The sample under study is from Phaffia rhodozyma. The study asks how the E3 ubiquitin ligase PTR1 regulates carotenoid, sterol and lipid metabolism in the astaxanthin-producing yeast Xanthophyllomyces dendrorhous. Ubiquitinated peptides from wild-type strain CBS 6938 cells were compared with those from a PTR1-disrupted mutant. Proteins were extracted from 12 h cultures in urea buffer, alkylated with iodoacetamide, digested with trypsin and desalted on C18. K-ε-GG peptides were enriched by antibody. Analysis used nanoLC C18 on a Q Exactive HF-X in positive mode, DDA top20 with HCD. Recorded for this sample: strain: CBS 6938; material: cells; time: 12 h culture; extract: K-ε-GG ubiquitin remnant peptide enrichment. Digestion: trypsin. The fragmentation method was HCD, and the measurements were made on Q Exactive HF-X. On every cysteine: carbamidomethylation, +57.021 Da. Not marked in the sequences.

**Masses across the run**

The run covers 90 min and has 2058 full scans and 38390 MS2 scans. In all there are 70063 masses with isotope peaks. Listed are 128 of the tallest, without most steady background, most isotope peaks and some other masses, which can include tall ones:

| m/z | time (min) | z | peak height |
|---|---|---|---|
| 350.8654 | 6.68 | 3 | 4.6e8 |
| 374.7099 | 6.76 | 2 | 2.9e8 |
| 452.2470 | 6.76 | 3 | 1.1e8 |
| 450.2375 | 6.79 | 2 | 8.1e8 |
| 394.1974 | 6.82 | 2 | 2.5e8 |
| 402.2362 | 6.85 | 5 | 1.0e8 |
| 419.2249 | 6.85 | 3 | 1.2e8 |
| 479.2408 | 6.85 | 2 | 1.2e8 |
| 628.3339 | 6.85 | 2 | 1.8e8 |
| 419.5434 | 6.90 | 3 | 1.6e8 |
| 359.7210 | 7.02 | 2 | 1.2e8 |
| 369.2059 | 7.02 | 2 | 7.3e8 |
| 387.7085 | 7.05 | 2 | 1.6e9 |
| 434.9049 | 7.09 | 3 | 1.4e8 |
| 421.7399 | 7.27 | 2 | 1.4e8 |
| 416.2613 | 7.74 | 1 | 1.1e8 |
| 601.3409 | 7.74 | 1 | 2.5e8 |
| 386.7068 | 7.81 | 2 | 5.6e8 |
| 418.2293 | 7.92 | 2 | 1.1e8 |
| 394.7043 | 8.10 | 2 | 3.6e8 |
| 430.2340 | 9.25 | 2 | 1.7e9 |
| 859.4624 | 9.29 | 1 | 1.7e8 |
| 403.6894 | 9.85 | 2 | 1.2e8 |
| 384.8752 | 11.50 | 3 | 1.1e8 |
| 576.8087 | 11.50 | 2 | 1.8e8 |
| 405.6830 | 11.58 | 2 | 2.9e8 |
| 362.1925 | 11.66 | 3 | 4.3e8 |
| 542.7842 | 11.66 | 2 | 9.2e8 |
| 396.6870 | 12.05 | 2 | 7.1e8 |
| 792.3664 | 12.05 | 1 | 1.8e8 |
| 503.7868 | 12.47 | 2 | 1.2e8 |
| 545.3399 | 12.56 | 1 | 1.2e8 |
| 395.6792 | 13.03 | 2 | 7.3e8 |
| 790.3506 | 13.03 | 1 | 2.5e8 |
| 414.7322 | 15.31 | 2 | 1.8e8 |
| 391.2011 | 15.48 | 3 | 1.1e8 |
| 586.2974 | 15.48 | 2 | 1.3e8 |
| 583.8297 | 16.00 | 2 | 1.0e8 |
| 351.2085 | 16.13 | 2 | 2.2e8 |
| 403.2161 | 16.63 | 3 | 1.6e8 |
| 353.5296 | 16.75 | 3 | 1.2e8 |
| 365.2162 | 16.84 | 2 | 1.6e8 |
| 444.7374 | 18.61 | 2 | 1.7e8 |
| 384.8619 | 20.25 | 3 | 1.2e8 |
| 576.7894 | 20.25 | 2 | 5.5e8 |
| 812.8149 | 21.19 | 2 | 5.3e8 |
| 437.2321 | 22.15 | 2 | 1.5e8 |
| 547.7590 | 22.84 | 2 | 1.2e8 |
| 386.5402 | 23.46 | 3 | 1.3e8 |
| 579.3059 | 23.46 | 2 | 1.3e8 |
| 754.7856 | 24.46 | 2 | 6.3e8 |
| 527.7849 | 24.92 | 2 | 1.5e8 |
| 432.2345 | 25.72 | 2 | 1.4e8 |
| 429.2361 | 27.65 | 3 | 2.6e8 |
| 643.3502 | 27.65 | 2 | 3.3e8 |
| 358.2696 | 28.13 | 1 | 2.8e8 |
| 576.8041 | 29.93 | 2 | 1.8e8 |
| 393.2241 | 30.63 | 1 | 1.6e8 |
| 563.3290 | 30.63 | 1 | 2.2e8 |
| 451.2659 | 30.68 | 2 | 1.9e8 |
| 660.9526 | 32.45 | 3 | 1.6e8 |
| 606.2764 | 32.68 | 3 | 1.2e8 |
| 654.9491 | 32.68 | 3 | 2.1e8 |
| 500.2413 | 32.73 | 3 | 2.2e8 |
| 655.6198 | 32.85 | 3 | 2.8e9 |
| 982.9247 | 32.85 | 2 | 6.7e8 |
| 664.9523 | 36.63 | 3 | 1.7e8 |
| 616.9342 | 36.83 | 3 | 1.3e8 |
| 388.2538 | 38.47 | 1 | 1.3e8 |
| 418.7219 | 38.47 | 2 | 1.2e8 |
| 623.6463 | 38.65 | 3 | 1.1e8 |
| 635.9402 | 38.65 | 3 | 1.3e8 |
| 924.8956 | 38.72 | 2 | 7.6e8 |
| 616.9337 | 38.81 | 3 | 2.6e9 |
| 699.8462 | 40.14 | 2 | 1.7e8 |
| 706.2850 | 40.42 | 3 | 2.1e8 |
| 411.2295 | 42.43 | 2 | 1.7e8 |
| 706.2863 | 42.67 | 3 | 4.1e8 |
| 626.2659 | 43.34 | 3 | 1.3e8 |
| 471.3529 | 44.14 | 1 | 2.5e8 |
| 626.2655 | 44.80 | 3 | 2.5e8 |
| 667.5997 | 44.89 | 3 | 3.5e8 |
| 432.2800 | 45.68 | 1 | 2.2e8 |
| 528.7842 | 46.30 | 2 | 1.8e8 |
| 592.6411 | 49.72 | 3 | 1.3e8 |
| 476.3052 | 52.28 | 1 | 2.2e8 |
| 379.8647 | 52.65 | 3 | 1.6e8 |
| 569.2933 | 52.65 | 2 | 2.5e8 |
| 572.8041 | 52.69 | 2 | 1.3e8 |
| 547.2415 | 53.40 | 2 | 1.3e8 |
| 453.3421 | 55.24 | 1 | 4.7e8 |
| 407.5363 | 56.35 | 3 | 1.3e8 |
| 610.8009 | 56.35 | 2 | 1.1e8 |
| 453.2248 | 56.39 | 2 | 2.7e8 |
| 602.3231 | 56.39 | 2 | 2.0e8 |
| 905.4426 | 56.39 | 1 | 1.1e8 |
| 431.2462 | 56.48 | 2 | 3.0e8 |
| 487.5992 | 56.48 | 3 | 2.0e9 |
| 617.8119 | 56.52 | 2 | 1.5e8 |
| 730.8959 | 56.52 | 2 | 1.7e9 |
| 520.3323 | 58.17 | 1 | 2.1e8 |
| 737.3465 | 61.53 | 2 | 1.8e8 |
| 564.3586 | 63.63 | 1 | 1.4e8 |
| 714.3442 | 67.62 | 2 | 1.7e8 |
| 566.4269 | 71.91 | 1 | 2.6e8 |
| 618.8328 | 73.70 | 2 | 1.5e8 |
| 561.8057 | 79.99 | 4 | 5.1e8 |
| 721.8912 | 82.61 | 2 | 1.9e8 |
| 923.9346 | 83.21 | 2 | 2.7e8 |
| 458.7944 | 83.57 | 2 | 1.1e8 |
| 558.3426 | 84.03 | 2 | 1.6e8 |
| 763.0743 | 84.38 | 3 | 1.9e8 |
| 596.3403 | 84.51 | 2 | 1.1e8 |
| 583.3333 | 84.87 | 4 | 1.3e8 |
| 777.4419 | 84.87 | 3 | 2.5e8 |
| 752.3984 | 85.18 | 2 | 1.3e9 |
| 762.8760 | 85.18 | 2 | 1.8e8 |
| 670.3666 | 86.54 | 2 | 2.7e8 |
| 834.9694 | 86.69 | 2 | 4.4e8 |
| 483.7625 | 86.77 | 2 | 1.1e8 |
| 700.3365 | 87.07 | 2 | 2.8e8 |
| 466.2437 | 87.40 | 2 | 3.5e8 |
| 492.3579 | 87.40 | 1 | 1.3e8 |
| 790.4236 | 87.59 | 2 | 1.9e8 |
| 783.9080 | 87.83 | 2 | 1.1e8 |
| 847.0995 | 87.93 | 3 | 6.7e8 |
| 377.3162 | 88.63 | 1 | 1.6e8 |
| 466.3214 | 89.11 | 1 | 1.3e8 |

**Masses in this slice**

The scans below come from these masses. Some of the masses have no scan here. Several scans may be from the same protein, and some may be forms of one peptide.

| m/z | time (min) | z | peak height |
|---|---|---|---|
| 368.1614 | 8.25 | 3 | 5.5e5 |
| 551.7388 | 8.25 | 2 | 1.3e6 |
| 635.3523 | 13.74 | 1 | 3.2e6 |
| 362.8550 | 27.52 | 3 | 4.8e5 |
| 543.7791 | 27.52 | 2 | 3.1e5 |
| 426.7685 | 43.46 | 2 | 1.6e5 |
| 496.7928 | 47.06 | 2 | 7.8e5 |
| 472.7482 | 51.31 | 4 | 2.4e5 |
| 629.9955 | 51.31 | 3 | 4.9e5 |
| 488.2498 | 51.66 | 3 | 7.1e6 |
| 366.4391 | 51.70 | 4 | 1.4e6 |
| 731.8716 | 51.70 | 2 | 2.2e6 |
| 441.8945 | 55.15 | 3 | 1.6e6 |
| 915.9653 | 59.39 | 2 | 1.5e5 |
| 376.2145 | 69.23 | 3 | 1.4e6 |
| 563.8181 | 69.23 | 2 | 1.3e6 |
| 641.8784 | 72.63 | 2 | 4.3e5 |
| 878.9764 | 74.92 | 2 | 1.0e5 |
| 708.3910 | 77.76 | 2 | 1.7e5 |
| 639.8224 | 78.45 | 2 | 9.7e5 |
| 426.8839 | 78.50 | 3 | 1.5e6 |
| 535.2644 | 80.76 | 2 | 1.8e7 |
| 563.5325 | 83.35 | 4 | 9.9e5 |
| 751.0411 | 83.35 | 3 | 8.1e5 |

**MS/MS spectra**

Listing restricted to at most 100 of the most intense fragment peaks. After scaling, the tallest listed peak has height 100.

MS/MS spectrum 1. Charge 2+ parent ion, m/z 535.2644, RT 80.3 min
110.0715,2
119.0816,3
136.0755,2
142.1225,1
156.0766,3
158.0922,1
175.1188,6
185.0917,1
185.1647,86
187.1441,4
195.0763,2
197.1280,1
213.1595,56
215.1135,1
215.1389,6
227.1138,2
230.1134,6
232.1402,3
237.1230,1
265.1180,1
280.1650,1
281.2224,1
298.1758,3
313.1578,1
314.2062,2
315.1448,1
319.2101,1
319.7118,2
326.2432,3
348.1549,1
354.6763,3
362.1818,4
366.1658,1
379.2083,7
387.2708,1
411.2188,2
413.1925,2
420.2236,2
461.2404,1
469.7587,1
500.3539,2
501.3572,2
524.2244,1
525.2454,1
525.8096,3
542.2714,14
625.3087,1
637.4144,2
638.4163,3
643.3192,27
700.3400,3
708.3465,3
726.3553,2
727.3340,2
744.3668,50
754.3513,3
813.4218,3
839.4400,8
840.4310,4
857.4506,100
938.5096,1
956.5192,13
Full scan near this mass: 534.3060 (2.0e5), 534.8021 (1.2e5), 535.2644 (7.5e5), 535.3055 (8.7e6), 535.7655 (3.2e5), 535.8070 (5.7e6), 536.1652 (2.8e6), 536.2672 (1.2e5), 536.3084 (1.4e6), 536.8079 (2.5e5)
ID: TQLWQWAH [possible]
Protein: malate synthase (A0A0F7SWV3, Phaffia rhodozyma), if the peptide is right
Matched peaks:
110.0715  immonium H
156.0766  y1
227.1138  y2
230.1134  b2
413.1925  y3
524.2244  y4-NH3
727.3340  y5

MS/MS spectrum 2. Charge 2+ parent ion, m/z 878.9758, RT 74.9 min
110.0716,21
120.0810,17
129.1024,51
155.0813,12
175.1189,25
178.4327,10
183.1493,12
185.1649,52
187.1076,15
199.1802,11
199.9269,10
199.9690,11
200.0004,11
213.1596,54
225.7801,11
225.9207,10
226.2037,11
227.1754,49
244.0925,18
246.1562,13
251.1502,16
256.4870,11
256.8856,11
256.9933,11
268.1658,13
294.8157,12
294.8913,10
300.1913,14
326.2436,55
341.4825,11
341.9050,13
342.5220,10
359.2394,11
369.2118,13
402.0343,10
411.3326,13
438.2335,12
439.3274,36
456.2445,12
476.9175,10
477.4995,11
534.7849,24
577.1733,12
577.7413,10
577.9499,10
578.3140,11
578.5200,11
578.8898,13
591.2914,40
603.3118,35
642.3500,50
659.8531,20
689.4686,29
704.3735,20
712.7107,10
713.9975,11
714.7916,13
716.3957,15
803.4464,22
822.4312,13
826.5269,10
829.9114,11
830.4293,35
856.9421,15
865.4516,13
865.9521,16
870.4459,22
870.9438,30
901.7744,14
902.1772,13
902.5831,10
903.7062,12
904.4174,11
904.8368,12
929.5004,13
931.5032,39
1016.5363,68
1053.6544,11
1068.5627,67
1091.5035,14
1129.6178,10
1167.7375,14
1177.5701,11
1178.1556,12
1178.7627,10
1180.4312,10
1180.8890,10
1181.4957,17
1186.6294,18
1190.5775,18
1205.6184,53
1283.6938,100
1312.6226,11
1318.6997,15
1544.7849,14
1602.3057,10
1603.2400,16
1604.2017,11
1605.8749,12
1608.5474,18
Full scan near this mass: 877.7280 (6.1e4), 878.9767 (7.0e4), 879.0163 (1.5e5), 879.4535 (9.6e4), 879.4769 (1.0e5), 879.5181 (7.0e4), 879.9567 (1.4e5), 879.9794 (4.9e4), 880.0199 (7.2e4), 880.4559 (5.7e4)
ID: LVSSSPGISVENVEIAR [confident]
Protein: malate synthase (A0A0F7SWV3, Phaffia rhodozyma)
Matched peaks:
175.1189  y1
185.1649  a2
213.1596  b2
246.1562  y2
268.1658  internal PGI
300.1913  b3
359.2394  y3
369.2118  b4-H2O
456.2445  b5-H2O
642.3500  y12²⁺
822.4312  y16²⁺
830.4293  y7
929.5004  y8
1016.5363  y9
1129.6178  y10
1186.6294  y11
1283.6938  y12
1544.7849  y15

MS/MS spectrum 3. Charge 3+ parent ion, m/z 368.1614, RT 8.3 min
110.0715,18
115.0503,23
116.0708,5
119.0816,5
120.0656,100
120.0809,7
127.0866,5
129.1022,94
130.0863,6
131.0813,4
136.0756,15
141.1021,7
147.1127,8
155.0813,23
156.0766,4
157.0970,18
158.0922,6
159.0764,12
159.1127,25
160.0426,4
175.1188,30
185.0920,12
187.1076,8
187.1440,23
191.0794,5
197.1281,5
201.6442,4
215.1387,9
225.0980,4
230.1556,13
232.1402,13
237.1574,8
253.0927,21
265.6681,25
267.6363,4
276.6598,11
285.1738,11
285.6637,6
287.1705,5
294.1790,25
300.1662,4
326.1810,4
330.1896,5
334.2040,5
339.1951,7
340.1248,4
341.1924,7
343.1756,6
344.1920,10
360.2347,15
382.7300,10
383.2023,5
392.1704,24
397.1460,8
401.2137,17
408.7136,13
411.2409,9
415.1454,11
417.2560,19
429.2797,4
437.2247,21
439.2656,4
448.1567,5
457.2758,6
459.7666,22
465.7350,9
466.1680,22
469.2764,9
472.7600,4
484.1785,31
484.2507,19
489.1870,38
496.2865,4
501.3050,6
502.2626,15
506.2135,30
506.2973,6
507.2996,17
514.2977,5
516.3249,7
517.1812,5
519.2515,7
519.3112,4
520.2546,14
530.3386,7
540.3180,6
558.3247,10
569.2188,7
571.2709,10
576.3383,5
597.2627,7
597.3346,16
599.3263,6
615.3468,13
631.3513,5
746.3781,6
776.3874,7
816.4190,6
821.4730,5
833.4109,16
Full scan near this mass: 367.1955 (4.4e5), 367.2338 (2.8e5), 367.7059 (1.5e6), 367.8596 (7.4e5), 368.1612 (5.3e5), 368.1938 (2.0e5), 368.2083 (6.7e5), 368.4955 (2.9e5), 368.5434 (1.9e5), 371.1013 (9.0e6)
ID: DHSSGLNCGR [confident]
Protein: malate synthase (A0A0F7SWV3, Phaffia rhodozyma)
Matched peaks:
110.0715  immonium H
158.0922  y1-NH3
175.1188  y1
225.0980  a2
232.1402  y2
253.0927  b2
340.1248  b3
392.1704  y3
466.1680  b5-H2O
484.1785  b5
489.1870  y4-NH3
506.2135  y4
597.2627  b6

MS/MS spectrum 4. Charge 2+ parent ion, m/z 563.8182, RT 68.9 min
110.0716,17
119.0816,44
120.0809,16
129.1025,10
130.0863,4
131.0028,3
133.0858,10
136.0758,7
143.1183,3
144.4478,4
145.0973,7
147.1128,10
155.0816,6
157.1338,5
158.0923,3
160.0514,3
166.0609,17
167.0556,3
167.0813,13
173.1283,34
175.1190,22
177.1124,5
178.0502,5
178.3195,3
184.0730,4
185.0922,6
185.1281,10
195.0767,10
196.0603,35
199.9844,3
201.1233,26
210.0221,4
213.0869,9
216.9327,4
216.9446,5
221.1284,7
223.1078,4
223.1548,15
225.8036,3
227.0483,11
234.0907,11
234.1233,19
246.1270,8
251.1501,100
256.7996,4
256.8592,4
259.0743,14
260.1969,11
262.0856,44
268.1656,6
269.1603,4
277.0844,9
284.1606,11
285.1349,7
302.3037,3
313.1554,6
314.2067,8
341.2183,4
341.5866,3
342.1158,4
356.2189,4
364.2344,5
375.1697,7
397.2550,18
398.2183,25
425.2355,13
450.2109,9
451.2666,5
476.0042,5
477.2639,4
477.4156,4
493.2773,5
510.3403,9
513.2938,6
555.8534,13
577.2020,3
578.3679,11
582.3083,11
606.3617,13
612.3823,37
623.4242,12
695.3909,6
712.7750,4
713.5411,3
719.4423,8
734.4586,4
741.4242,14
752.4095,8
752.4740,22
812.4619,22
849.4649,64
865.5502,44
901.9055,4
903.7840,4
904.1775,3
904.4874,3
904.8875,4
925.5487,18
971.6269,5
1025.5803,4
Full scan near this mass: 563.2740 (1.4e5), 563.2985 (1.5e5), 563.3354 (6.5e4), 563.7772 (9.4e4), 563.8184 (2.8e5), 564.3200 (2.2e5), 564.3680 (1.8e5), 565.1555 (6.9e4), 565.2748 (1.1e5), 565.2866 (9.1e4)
ID: TCLELLHLK [confident]
Protein: 3'-5' exonuclease (A0A0F7SN75, Phaffia rhodozyma)
Matched peaks:
110.0716  immonium H
129.1025  y1-H2O
130.0863  y1-NH3
147.1128  y1
234.0907  a2
260.1969  y2
262.0856  b2
375.1697  b3
397.2550  y3
510.3403  y4
513.2938  y8²⁺
623.4242  y5
734.4586  y6-H2O
752.4740  y6
865.5502  y7
1025.5803  y8
Probable second peptide in the scan: SILAEPLQVR (2+, m/z 563.34): y1 175.1190, b2 201.1233, b3 314.2067, y5 612.3823, y6 741.4242, y7 812.4619, y8 925.5487

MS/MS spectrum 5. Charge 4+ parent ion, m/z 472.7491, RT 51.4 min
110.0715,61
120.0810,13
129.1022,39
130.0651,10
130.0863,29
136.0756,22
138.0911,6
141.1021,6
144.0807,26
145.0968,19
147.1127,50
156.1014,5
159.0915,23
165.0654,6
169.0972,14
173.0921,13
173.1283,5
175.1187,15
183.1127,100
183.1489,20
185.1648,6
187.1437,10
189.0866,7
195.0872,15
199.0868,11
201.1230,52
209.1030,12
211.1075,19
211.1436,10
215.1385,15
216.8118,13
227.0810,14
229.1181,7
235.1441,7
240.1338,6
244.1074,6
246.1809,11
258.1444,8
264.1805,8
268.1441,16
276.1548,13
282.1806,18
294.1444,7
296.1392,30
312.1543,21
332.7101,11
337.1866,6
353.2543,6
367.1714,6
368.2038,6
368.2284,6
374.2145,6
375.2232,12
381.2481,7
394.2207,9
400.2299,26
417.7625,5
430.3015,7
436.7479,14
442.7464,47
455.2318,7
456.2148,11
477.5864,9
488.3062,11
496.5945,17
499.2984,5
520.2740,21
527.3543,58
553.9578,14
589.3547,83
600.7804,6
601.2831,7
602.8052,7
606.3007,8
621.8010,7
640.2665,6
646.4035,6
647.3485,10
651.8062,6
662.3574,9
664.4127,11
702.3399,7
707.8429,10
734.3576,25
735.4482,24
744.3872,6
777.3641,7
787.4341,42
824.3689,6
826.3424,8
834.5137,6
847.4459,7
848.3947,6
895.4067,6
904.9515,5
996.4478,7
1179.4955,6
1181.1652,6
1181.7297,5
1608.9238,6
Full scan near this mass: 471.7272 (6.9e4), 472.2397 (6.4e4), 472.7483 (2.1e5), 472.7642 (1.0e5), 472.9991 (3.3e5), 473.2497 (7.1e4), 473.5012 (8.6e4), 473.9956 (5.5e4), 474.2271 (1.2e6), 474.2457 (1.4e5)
ID: EVTAGHDGTWVAHPALVK [confident]
Protein: malate synthase (A0A0F7SWV3, Phaffia rhodozyma)
Matched peaks:
110.0715  immonium H
129.1022  y1-H2O
130.0863  y1-NH3
147.1127  y1
159.0915  immonium W
201.1230  a2
211.1075  b2-H2O
229.1181  b2
246.1809  y2
264.1805  y5²⁺
282.1806  internal PAL
312.1543  b3-H2O
332.7101  y6²⁺
367.1714  internal TAGH
368.2284  y7²⁺
381.2481  internal PALV
417.7625  y8²⁺
430.3015  y4
477.5864  y13³⁺
496.5945  y14³⁺
520.2740  y15³⁺
527.3543  y5
553.9578  y16³⁺
647.3485  y12²⁺
664.4127  y6
735.4482  y7
744.3872  y14²⁺
834.5137  y8

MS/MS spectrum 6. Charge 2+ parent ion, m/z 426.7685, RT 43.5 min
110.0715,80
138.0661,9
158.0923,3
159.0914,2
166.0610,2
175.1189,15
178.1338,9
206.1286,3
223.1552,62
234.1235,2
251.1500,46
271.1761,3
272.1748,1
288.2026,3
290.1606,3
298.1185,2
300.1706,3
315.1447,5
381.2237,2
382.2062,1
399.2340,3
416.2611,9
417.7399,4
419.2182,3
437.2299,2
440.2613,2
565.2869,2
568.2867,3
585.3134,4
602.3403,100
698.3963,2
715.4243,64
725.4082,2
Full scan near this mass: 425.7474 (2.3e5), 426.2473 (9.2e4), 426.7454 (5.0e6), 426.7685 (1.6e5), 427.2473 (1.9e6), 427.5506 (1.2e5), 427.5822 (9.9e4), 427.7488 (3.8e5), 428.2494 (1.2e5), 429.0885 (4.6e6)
ID: SVILPAPR [probable]
Protein: Uncharacterized conserved protein (A0A0F7SXP0, Phaffia rhodozyma)
Matched peaks:
158.0923  y1-NH3
175.1189  y1
272.1748  y2
440.2613  y4

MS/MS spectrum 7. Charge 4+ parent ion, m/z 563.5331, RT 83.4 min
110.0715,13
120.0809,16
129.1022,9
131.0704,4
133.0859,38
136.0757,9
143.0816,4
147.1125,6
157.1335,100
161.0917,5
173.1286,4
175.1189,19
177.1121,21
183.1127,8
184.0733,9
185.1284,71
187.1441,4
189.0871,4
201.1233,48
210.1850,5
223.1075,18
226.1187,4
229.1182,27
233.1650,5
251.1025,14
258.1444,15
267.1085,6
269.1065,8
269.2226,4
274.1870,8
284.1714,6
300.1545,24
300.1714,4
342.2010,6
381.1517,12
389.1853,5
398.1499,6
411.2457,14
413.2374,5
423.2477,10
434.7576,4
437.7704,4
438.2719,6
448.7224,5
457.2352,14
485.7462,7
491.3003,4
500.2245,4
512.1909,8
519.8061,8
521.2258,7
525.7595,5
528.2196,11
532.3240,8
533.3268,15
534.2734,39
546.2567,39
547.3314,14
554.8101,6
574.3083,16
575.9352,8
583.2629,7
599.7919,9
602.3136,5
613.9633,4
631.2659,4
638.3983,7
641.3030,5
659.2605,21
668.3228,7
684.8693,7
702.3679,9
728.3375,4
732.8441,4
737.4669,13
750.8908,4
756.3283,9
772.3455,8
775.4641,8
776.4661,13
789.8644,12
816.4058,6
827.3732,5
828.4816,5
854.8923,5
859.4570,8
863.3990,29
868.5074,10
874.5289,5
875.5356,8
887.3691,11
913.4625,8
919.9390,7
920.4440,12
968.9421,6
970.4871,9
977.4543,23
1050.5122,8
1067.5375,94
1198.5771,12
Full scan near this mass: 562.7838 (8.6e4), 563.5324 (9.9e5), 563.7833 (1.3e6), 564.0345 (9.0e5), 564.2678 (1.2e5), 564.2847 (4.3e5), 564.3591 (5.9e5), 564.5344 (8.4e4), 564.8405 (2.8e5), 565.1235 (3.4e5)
ID: IALDIFNEHMPGPNQYHVR [confident]
Protein: malate synthase (A0A0F7SWV3, Phaffia rhodozyma)
Matched peaks:
110.0715  immonium H
120.0809  immonium F
136.0757  immonium Y
157.1335  a2
175.1189  y1
185.1284  b2
201.1233  internal LD-CO
229.1182  internal LD
267.1085  internal EH
269.1065  internal HM
274.1870  y2
300.1545  internal ALD
342.2010  internal LDI
381.1517  internal NEH
398.1499  internal EHM
411.2457  y3
413.2374  b4
448.7224  y7-NH3²⁺
457.2352  y7²⁺
485.7462  y8²⁺
512.1909  internal NEHM
525.7595  y9-NH3²⁺
528.2196  internal FNEH
534.2734  y9²⁺
574.3083  y4
575.9352  y14³⁺
599.7919  y10²⁺
668.3228  y11²⁺
702.3679  y5
732.8441  y12²⁺
789.8644  y13²⁺
816.4058  y6
854.8923  y14-NH3²⁺
863.3990  y14²⁺
913.4625  y7
919.9390  y15²⁺
920.4440  y15²⁺ isotope
968.9421  y16-NH3²⁺
970.4871  y8
977.4543  y16²⁺
1050.5122  y9-NH3
1067.5375  y9
1198.5771  y10

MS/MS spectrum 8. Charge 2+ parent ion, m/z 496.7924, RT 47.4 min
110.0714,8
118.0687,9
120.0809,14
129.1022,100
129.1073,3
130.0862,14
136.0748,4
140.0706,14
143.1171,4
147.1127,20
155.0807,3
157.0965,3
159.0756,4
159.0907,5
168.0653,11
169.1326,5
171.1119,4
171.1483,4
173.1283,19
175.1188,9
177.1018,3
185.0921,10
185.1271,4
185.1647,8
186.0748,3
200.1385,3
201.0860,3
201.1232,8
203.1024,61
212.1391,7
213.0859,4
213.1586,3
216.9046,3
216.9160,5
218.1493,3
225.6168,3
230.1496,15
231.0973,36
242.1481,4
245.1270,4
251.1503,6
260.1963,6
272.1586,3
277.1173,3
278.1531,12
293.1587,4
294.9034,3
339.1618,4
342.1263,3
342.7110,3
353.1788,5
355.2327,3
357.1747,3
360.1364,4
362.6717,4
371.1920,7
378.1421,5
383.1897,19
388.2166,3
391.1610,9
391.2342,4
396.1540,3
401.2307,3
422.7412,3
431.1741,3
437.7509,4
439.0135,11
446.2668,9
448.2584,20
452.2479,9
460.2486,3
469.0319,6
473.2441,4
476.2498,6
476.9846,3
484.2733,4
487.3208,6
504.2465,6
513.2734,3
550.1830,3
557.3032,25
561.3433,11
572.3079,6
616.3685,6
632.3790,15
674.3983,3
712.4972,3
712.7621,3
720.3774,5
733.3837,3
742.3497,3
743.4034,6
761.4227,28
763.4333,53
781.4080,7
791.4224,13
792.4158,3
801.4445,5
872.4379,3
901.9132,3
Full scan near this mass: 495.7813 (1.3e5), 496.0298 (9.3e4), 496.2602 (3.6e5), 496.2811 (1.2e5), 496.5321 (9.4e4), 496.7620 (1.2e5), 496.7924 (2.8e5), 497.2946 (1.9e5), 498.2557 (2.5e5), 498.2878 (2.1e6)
ID: TKFENLLK [confident]
Protein: 3'-5' exonuclease (A0A0F7SN75, Phaffia rhodozyma)
Matched peaks:
120.0809  immonium F
129.1022  y1-H2O
130.0862  y1-NH3
147.1127  y1
212.1391  b2-H2O
230.1496  b2
260.1963  y2
437.7509  y7-NH3²⁺
446.2668  y7²⁺
487.3208  y4
616.3685  y5
733.3837  b6
763.4333  y6
Probable second peptide in the scan: TEEAIGLMK (2+, m/z 496.26): b2 231.0973, y2 278.1531, b3 360.1364, y3 391.2342, b4 431.1741, y4 448.2584, y5 561.3433, y6 632.3790, y7 761.4227

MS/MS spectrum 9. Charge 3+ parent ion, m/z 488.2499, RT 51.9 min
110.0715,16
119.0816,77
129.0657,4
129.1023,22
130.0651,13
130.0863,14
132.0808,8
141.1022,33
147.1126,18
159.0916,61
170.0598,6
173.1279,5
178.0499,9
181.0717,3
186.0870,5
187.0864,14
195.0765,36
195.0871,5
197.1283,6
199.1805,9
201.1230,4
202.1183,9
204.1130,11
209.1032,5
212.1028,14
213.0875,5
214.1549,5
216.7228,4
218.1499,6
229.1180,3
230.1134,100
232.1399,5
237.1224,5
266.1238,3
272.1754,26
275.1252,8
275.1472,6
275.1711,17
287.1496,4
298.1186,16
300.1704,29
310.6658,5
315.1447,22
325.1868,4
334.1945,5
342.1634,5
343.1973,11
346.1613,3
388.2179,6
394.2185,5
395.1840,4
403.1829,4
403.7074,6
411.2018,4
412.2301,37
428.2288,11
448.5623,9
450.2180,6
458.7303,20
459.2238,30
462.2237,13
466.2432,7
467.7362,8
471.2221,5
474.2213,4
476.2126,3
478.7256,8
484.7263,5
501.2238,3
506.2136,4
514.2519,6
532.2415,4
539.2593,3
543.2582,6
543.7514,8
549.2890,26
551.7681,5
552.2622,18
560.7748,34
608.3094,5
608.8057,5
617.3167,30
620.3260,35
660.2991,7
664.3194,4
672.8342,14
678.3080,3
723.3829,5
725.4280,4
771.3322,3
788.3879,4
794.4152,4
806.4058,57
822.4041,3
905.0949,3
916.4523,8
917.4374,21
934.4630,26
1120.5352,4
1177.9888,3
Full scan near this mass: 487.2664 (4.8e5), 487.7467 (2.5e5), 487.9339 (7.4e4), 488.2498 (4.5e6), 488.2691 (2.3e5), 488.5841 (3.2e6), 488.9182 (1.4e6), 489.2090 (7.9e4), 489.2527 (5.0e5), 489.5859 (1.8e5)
ID: TQLWQWAHHGAK [confident]
Protein: malate synthase (A0A0F7SWV3, Phaffia rhodozyma)
Matched peaks:
110.0715  immonium H
129.0657  internal GA
129.1023  y1-H2O
130.0863  y1-NH3
147.1126  y1
159.0916  immonium W
195.0871  internal HG
201.1230  y2-NH3
202.1183  a2
209.1032  internal AH
212.1028  b2-H2O
213.0875  b2-NH3
218.1499  y2
230.1134  b2
266.1238  internal HGA
272.1754  internal LW-CO
275.1252  internal HH
275.1472  y5²⁺
275.1711  y3
287.1496  internal WQ-CO
300.1704  internal LW
310.6658  y6²⁺
315.1447  internal WQ
325.1868  b3-H2O
343.1973  b3
346.1613  internal AHH
394.2185  y4-H2O
395.1840  internal WAH
403.1829  internal AHHG
403.7074  y7²⁺
412.2301  y4
428.2288  internal QLW
459.2238  y8-NH3²⁺
467.7362  y8²⁺
501.2238  internal WQW
532.2415  internal WAHH
549.2890  y5
552.2622  y9-NH3²⁺
560.7748  y9²⁺
608.8057  y10-NH3²⁺
617.3167  y10²⁺
620.3260  y6
672.8342  y11-NH3²⁺
806.4058  y7
917.4374  y8-NH3
934.4630  y8
1120.5352  y9

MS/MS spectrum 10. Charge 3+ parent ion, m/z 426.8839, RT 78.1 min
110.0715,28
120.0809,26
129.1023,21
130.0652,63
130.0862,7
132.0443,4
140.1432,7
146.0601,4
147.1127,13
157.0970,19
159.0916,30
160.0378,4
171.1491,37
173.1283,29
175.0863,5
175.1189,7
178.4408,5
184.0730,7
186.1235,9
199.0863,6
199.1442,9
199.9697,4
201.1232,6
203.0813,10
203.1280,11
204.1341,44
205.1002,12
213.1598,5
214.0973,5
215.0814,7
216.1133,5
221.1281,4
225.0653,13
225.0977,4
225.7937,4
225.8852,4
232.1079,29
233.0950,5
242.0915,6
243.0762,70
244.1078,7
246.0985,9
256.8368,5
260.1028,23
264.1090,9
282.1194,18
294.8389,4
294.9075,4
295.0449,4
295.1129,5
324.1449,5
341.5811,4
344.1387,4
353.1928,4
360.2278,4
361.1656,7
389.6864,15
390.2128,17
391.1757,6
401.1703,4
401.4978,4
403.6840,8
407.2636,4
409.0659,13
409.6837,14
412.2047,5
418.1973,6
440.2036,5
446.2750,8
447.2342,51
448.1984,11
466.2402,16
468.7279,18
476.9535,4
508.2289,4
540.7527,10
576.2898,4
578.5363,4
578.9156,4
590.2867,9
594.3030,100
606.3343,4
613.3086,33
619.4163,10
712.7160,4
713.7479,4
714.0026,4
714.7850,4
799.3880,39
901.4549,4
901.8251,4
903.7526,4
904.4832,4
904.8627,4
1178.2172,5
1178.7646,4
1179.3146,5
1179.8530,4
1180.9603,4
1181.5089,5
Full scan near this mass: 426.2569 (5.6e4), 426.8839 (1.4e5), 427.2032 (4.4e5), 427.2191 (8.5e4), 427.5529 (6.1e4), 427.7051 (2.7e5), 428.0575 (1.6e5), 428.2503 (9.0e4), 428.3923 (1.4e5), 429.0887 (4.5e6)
ID: VVGSHWFSFGR [confident]
Protein: 3'-5' exonuclease (A0A0F7SN75, Phaffia rhodozyma)
Matched peaks:
110.0715  immonium H
120.0809  immonium F
159.0916  immonium W
171.1491  a2
175.1189  y1
199.1442  b2
264.1090  internal GSH-H2O
282.1194  internal GSH
466.2402  y4
468.7279  y7²⁺
540.7527  y9²⁺
590.2867  y10²⁺
613.3086  y5
799.3880  y6

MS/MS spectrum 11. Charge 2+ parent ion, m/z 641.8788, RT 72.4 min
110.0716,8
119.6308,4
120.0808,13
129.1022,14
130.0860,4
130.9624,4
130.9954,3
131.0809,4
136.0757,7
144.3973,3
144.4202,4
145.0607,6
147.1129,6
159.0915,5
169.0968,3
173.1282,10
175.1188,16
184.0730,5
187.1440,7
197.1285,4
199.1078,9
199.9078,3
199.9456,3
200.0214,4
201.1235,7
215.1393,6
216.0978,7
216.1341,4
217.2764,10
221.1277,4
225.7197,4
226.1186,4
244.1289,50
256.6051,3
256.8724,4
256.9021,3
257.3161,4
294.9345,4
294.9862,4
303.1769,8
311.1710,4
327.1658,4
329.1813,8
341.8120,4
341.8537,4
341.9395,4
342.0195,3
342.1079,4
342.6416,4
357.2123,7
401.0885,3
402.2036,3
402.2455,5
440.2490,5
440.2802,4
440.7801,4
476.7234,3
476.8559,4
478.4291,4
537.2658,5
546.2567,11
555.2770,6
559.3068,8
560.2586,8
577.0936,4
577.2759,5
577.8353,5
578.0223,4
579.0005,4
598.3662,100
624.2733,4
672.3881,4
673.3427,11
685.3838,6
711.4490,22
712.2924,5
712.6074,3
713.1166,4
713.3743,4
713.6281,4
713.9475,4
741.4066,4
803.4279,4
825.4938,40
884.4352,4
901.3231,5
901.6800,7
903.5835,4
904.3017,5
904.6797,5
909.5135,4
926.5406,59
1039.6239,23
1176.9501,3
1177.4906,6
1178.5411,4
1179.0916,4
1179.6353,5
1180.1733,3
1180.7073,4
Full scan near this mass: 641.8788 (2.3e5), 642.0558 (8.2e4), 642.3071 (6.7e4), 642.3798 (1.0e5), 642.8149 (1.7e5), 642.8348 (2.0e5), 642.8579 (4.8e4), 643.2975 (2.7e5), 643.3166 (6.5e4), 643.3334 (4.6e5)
ID: SGVLTNLPVVQR [confident]
Protein: 3'-5' exonuclease (A0A0F7SN75, Phaffia rhodozyma)
Matched peaks:
145.0607  b2
175.1188  y1
187.1440  internal LT-CO
197.1285  internal PV
215.1393  internal LT
216.0978  internal TN
216.1341  a3
226.1186  b3-H2O
244.1289  b3
303.1769  y2
311.1710  internal LTN-H2O
329.1813  internal LTN
357.2123  b4
402.2455  y3
440.2490  b5-H2O
555.2770  b6-NH3
598.3662  y5
685.3838  b7
711.4490  y6
825.4938  y7
909.5135  y8-NH3
926.5406  y8
1039.6239  y9

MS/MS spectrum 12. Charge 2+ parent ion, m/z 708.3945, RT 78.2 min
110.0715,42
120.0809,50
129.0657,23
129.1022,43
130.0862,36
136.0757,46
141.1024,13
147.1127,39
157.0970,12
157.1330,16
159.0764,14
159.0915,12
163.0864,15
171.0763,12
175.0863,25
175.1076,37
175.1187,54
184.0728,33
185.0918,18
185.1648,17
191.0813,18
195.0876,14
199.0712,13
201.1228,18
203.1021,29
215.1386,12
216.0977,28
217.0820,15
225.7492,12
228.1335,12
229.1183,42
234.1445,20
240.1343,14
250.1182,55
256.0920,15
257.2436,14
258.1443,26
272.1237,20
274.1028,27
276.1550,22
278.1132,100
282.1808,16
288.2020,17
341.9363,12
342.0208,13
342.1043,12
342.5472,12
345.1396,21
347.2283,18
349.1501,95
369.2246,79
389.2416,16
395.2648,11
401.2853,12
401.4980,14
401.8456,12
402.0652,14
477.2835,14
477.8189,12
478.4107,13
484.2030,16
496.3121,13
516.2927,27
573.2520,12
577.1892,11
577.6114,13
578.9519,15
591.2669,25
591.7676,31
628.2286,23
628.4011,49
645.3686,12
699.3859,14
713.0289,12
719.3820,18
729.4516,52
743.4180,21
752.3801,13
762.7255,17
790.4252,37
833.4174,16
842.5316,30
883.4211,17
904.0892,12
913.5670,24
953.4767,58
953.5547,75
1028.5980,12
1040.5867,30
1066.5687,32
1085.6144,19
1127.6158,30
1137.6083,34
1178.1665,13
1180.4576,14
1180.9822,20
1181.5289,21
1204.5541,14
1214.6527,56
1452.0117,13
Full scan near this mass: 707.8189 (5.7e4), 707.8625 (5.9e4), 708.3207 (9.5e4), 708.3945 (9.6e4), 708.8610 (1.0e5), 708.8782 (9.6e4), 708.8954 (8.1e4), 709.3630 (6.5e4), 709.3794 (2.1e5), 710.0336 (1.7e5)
ID: LDTGDAITPALLSK as its M+1 isotope [confident]
Protein: malate synthase (A0A0F7SWV3, Phaffia rhodozyma)
Matched peaks:
129.1022  y1-H2O
130.0862  y1-NH3
147.1127  y1
201.1228  a2
229.1183  b2
234.1445  y2
347.2283  y3
484.2030  b5-H2O
573.2520  b6
628.4011  y6
699.3859  precursor-NH3²⁺
729.4516  y7
842.5316  y8
913.5670  y9
1028.5980  y10
1085.6144  y11

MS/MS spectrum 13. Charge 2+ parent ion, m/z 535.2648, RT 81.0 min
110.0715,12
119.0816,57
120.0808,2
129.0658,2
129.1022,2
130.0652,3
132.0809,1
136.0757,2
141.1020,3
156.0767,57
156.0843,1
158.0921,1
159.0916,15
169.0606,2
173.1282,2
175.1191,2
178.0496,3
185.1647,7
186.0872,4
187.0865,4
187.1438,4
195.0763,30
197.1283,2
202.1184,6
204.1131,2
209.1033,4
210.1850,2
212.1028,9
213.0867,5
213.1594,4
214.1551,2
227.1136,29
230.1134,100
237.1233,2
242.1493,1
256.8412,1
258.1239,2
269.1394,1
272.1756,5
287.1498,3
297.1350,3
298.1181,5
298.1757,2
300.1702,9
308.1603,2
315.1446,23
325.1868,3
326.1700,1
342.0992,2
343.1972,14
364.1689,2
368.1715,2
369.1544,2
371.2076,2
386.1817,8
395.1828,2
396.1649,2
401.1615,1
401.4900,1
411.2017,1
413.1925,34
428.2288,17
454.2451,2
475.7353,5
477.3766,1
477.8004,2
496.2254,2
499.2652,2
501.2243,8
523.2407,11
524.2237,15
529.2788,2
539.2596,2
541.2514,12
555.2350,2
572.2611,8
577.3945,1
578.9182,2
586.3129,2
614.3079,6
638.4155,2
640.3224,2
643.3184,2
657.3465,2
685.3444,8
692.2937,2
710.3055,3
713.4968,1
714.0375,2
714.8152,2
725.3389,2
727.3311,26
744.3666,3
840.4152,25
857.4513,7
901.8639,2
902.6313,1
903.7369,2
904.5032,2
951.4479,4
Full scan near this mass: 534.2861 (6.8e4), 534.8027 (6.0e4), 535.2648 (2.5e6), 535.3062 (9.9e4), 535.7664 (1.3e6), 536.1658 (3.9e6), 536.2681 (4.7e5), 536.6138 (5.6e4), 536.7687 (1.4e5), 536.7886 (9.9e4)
Relative to scan 9, this peptide measures about 393.21 Da lighter. Shared peaks include scan 9's b2 and b3. Moved by the same mass: scan 9's y5 to 156.0767 (y1 here), y6 to 227.1136 (y2 here), y7 to 413.1925 (y3 here), y8 to 541.2514 (y4 here), y9 to 727.3311 (y5 here).
ID: TQLWQWAH [confident]
Protein: malate synthase (A0A0F7SWV3, Phaffia rhodozyma)
Matched peaks:
110.0715  immonium H
156.0767  y1
159.0916  immonium W
202.1184  a2
209.1033  y2-H2O
212.1028  b2-H2O
213.0867  b2-NH3
214.1551  internal QL-CO
227.1136  y2
230.1134  b2
242.1493  internal QL
258.1239  internal WA
272.1756  internal LW-CO
287.1498  internal WQ-CO
300.1702  internal LW
315.1446  internal WQ
325.1868  b3-H2O
326.1700  b3-NH3
343.1972  b3
364.1689  y5²⁺
386.1817  internal QWA
395.1828  y3-H2O
413.1925  y3
428.2288  internal QLW
501.2243  internal WQW
523.2407  y4-H2O
524.2237  y4-NH3
529.2788  b4
541.2514  y4
572.2611  internal WQWA
614.3079  internal LWQW
710.3055  y5-NH3
727.3311  y5
840.4152  y6
951.4479  y7-NH3

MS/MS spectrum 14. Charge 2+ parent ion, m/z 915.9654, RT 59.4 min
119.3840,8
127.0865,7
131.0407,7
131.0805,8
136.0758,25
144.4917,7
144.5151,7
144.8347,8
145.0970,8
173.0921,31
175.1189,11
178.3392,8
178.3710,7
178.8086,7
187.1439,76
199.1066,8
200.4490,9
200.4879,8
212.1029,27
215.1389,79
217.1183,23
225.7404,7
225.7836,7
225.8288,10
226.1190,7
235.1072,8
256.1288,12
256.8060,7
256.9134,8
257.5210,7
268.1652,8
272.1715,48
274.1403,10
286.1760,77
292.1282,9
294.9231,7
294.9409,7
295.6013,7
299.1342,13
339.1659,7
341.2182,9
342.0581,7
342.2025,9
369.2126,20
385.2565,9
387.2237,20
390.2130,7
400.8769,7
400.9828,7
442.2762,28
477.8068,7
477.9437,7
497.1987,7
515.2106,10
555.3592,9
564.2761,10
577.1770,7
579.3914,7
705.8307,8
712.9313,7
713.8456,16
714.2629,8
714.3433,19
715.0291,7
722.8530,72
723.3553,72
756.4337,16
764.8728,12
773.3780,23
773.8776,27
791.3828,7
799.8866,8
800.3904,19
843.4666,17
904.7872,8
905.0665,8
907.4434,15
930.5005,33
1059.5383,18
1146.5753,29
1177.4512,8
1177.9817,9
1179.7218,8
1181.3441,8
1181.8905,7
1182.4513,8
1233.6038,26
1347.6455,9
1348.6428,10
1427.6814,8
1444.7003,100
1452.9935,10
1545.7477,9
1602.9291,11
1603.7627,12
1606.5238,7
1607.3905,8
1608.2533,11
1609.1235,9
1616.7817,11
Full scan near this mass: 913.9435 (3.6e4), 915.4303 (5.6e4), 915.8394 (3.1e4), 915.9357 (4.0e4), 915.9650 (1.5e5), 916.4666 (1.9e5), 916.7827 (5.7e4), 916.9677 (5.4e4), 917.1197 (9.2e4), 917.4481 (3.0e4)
ID: TLATPNSSESSSNLGLPR [confident]
Protein: Uncharacterized conserved protein (A0A0F7SXP0, Phaffia rhodozyma)
Matched peaks:
145.0970  internal AT-CO
173.0921  internal AT
175.1189  y1
187.1439  a2
199.1066  internal TP
212.1029  internal PN
215.1389  b2
268.1652  b3-H2O
272.1715  y2
286.1760  b3
299.1342  internal PNS
369.2126  b4-H2O
385.2565  y3
387.2237  b4
442.2762  y4
515.2106  internal PNSSE
555.3592  y5
713.8456  y14-H2O²⁺
714.3433  y14-NH3²⁺
722.8530  y14²⁺
723.3553  y14²⁺ isotope
756.4337  y7
773.3780  y15²⁺
773.8776  y15²⁺ isotope
799.8866  y16-H2O²⁺
800.3904  y16-NH3²⁺
843.4666  y8
907.4434  precursor-NH3²⁺
930.5005  y9
1059.5383  y10
1146.5753  y11
1233.6038  y12
1347.6455  y13
1348.6428  y13 isotope
1427.6814  y14-NH3
1444.7003  y14
1545.7477  y15
1616.7817  y16

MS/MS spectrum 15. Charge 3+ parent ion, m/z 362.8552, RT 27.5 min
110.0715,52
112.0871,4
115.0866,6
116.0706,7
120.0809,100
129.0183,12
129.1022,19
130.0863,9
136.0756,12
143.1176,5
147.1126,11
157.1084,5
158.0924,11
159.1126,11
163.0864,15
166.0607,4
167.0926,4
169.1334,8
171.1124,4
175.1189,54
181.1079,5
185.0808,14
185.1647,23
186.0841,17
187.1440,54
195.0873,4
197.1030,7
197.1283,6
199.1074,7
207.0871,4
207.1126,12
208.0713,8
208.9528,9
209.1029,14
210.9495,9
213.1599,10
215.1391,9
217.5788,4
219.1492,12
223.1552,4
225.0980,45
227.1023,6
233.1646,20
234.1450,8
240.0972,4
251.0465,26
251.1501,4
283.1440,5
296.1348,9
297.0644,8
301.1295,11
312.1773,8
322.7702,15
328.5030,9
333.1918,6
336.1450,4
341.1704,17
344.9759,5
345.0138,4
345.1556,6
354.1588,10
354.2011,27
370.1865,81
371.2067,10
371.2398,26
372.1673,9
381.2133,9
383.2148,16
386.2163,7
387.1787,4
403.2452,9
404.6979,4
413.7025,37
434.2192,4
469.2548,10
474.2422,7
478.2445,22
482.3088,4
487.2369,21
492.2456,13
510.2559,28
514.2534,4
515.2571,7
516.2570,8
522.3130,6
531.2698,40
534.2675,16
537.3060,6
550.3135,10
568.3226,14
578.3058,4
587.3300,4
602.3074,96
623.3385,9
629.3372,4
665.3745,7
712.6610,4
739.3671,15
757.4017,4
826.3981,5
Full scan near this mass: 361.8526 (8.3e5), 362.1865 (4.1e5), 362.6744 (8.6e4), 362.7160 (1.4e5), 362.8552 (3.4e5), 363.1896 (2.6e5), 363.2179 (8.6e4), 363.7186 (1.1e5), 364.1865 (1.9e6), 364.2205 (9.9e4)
ID: LFSHACPVR [confident]
Protein: 3'-5' exonuclease (A0A0F7SN75, Phaffia rhodozyma)
Matched peaks:
110.0715  immonium H
112.0871  immonium R-NH3
120.0809  immonium F
157.1084  y1-H2O
158.0924  y1-NH3
175.1189  y1
233.1646  a2
296.1348  internal SHA
354.1588  internal FSH-H2O
370.1865  y6²⁺
371.2398  y3
372.1673  internal FSH
404.6979  y7-H2O²⁺
413.7025  y7²⁺
487.2369  y8²⁺
531.2698  y4
602.3074  y5
739.3671  y6
826.3981  y7

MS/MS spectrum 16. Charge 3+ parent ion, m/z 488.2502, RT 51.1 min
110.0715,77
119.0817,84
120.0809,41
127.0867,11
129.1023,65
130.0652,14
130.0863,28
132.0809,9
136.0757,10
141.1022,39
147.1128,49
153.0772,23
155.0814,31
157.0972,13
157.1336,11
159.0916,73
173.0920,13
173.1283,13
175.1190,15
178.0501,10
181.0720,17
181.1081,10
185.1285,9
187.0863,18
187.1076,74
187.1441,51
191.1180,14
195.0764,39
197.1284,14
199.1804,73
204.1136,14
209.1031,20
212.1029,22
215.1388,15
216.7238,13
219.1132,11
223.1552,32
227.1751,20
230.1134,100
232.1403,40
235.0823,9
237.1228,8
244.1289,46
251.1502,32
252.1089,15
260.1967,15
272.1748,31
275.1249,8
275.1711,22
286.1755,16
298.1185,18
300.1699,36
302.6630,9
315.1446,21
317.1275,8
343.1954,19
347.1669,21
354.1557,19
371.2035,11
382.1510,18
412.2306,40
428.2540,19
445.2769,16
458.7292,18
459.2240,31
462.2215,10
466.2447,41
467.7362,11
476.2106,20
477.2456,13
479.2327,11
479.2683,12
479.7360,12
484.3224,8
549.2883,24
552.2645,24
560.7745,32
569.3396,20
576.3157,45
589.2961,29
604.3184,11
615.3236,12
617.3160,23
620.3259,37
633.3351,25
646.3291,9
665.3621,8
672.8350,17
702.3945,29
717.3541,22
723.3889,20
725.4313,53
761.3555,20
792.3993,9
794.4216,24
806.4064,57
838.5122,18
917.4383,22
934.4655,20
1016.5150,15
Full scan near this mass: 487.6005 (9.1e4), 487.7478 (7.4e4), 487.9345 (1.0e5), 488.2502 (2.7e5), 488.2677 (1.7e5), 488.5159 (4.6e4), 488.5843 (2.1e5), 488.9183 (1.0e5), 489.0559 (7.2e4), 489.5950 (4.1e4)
Same precursor as scan 9. The peaks in common include scan 9's y4, y5, y6, y7, y8, y8²⁺, y9²⁺ and y10²⁺.
ID: TQLWQWAHHGAK [confident]
Protein: malate synthase (A0A0F7SWV3, Phaffia rhodozyma)
Matched peaks:
110.0715  immonium H
129.1023  y1-H2O
130.0863  y1-NH3
147.1128  y1
159.0916  immonium W
212.1029  b2-H2O
230.1134  b2
275.1711  y3
343.1954  b3
412.2306  y4
459.2240  y8-NH3²⁺
467.7362  y8²⁺
549.2883  y5
552.2645  y9-NH3²⁺
560.7745  y9²⁺
617.3160  y10²⁺
620.3259  y6
672.8350  y11-NH3²⁺
806.4064  y7
917.4383  y8-NH3
934.4655  y8

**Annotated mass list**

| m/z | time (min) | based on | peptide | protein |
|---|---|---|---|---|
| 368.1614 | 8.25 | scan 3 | DHSSGLNCGR | malate synthase (A0A0F7SWV3) |
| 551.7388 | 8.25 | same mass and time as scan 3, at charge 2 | DHSSGLNCGR | malate synthase (A0A0F7SWV3) |
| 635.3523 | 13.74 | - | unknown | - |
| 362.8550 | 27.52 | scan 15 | LFSHACPVR | 3'-5' exonuclease (A0A0F7SN75) |
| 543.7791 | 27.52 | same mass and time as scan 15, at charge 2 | LFSHACPVR | 3'-5' exonuclease (A0A0F7SN75) |
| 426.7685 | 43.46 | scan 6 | SVILPAPR | Uncharacterized conserved protein (A0A0F7SXP0) |
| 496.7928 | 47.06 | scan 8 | TKFENLLK | 3'-5' exonuclease (A0A0F7SN75) |
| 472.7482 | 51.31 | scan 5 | EVTAGHDGTWVAHPALVK | malate synthase (A0A0F7SWV3) |
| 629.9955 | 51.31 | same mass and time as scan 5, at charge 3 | EVTAGHDGTWVAHPALVK | malate synthase (A0A0F7SWV3) |
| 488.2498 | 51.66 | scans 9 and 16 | TQLWQWAHHGAK | malate synthase (A0A0F7SWV3) |
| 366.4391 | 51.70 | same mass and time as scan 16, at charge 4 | TQLWQWAHHGAK | malate synthase (A0A0F7SWV3) |
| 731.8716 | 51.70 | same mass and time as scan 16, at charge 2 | TQLWQWAHHGAK | malate synthase (A0A0F7SWV3) |
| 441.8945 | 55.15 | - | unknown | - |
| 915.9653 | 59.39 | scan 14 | TLATPNSSESSSNLGLPR | Uncharacterized conserved protein (A0A0F7SXP0) |
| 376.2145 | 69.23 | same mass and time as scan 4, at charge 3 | TCLELLHLK | 3'-5' exonuclease (A0A0F7SN75) |
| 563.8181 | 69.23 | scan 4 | TCLELLHLK | 3'-5' exonuclease (A0A0F7SN75) |
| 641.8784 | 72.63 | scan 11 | SGVLTNLPVVQR | 3'-5' exonuclease (A0A0F7SN75) |
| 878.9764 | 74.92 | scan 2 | LVSSSPGISVENVEIAR | malate synthase (A0A0F7SWV3) |
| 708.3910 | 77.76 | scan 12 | LDTGDAITPALLSK as its M+1 isotope | malate synthase (A0A0F7SWV3) |
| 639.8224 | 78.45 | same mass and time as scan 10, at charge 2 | VVGSHWFSFGR | 3'-5' exonuclease (A0A0F7SN75) |
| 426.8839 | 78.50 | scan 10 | VVGSHWFSFGR | 3'-5' exonuclease (A0A0F7SN75) |
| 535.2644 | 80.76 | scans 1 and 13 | TQLWQWAH | malate synthase (A0A0F7SWV3) |
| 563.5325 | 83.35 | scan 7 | IALDIFNEHMPGPNQYHVR | malate synthase (A0A0F7SWV3) |
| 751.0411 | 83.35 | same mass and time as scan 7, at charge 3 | IALDIFNEHMPGPNQYHVR | malate synthase (A0A0F7SWV3) |

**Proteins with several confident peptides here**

- Scans 2, 3, 5, 7, 9, 12, 13 and 16: 7 peptides of malate synthase (A0A0F7SWV3, Phaffia rhodozyma). These scans cover residues 536-545, 626-662, 725-750 and 759-775 of its 809 residues. Scan 1 may belong here too.
- Scans 4, 8, 10, 11 and 15: 5 peptides of 3'-5' exonuclease (A0A0F7SN75, Phaffia rhodozyma). These scans cover residues 126-146, 444-452, 523-533 and 627-634 of its 680 residues.
- Scans 6 and 14: 2 peptides of Uncharacterized conserved protein (A0A0F7SXP0, Phaffia rhodozyma). These scans cover residues 205-212 and 229-246 of its 356 residues.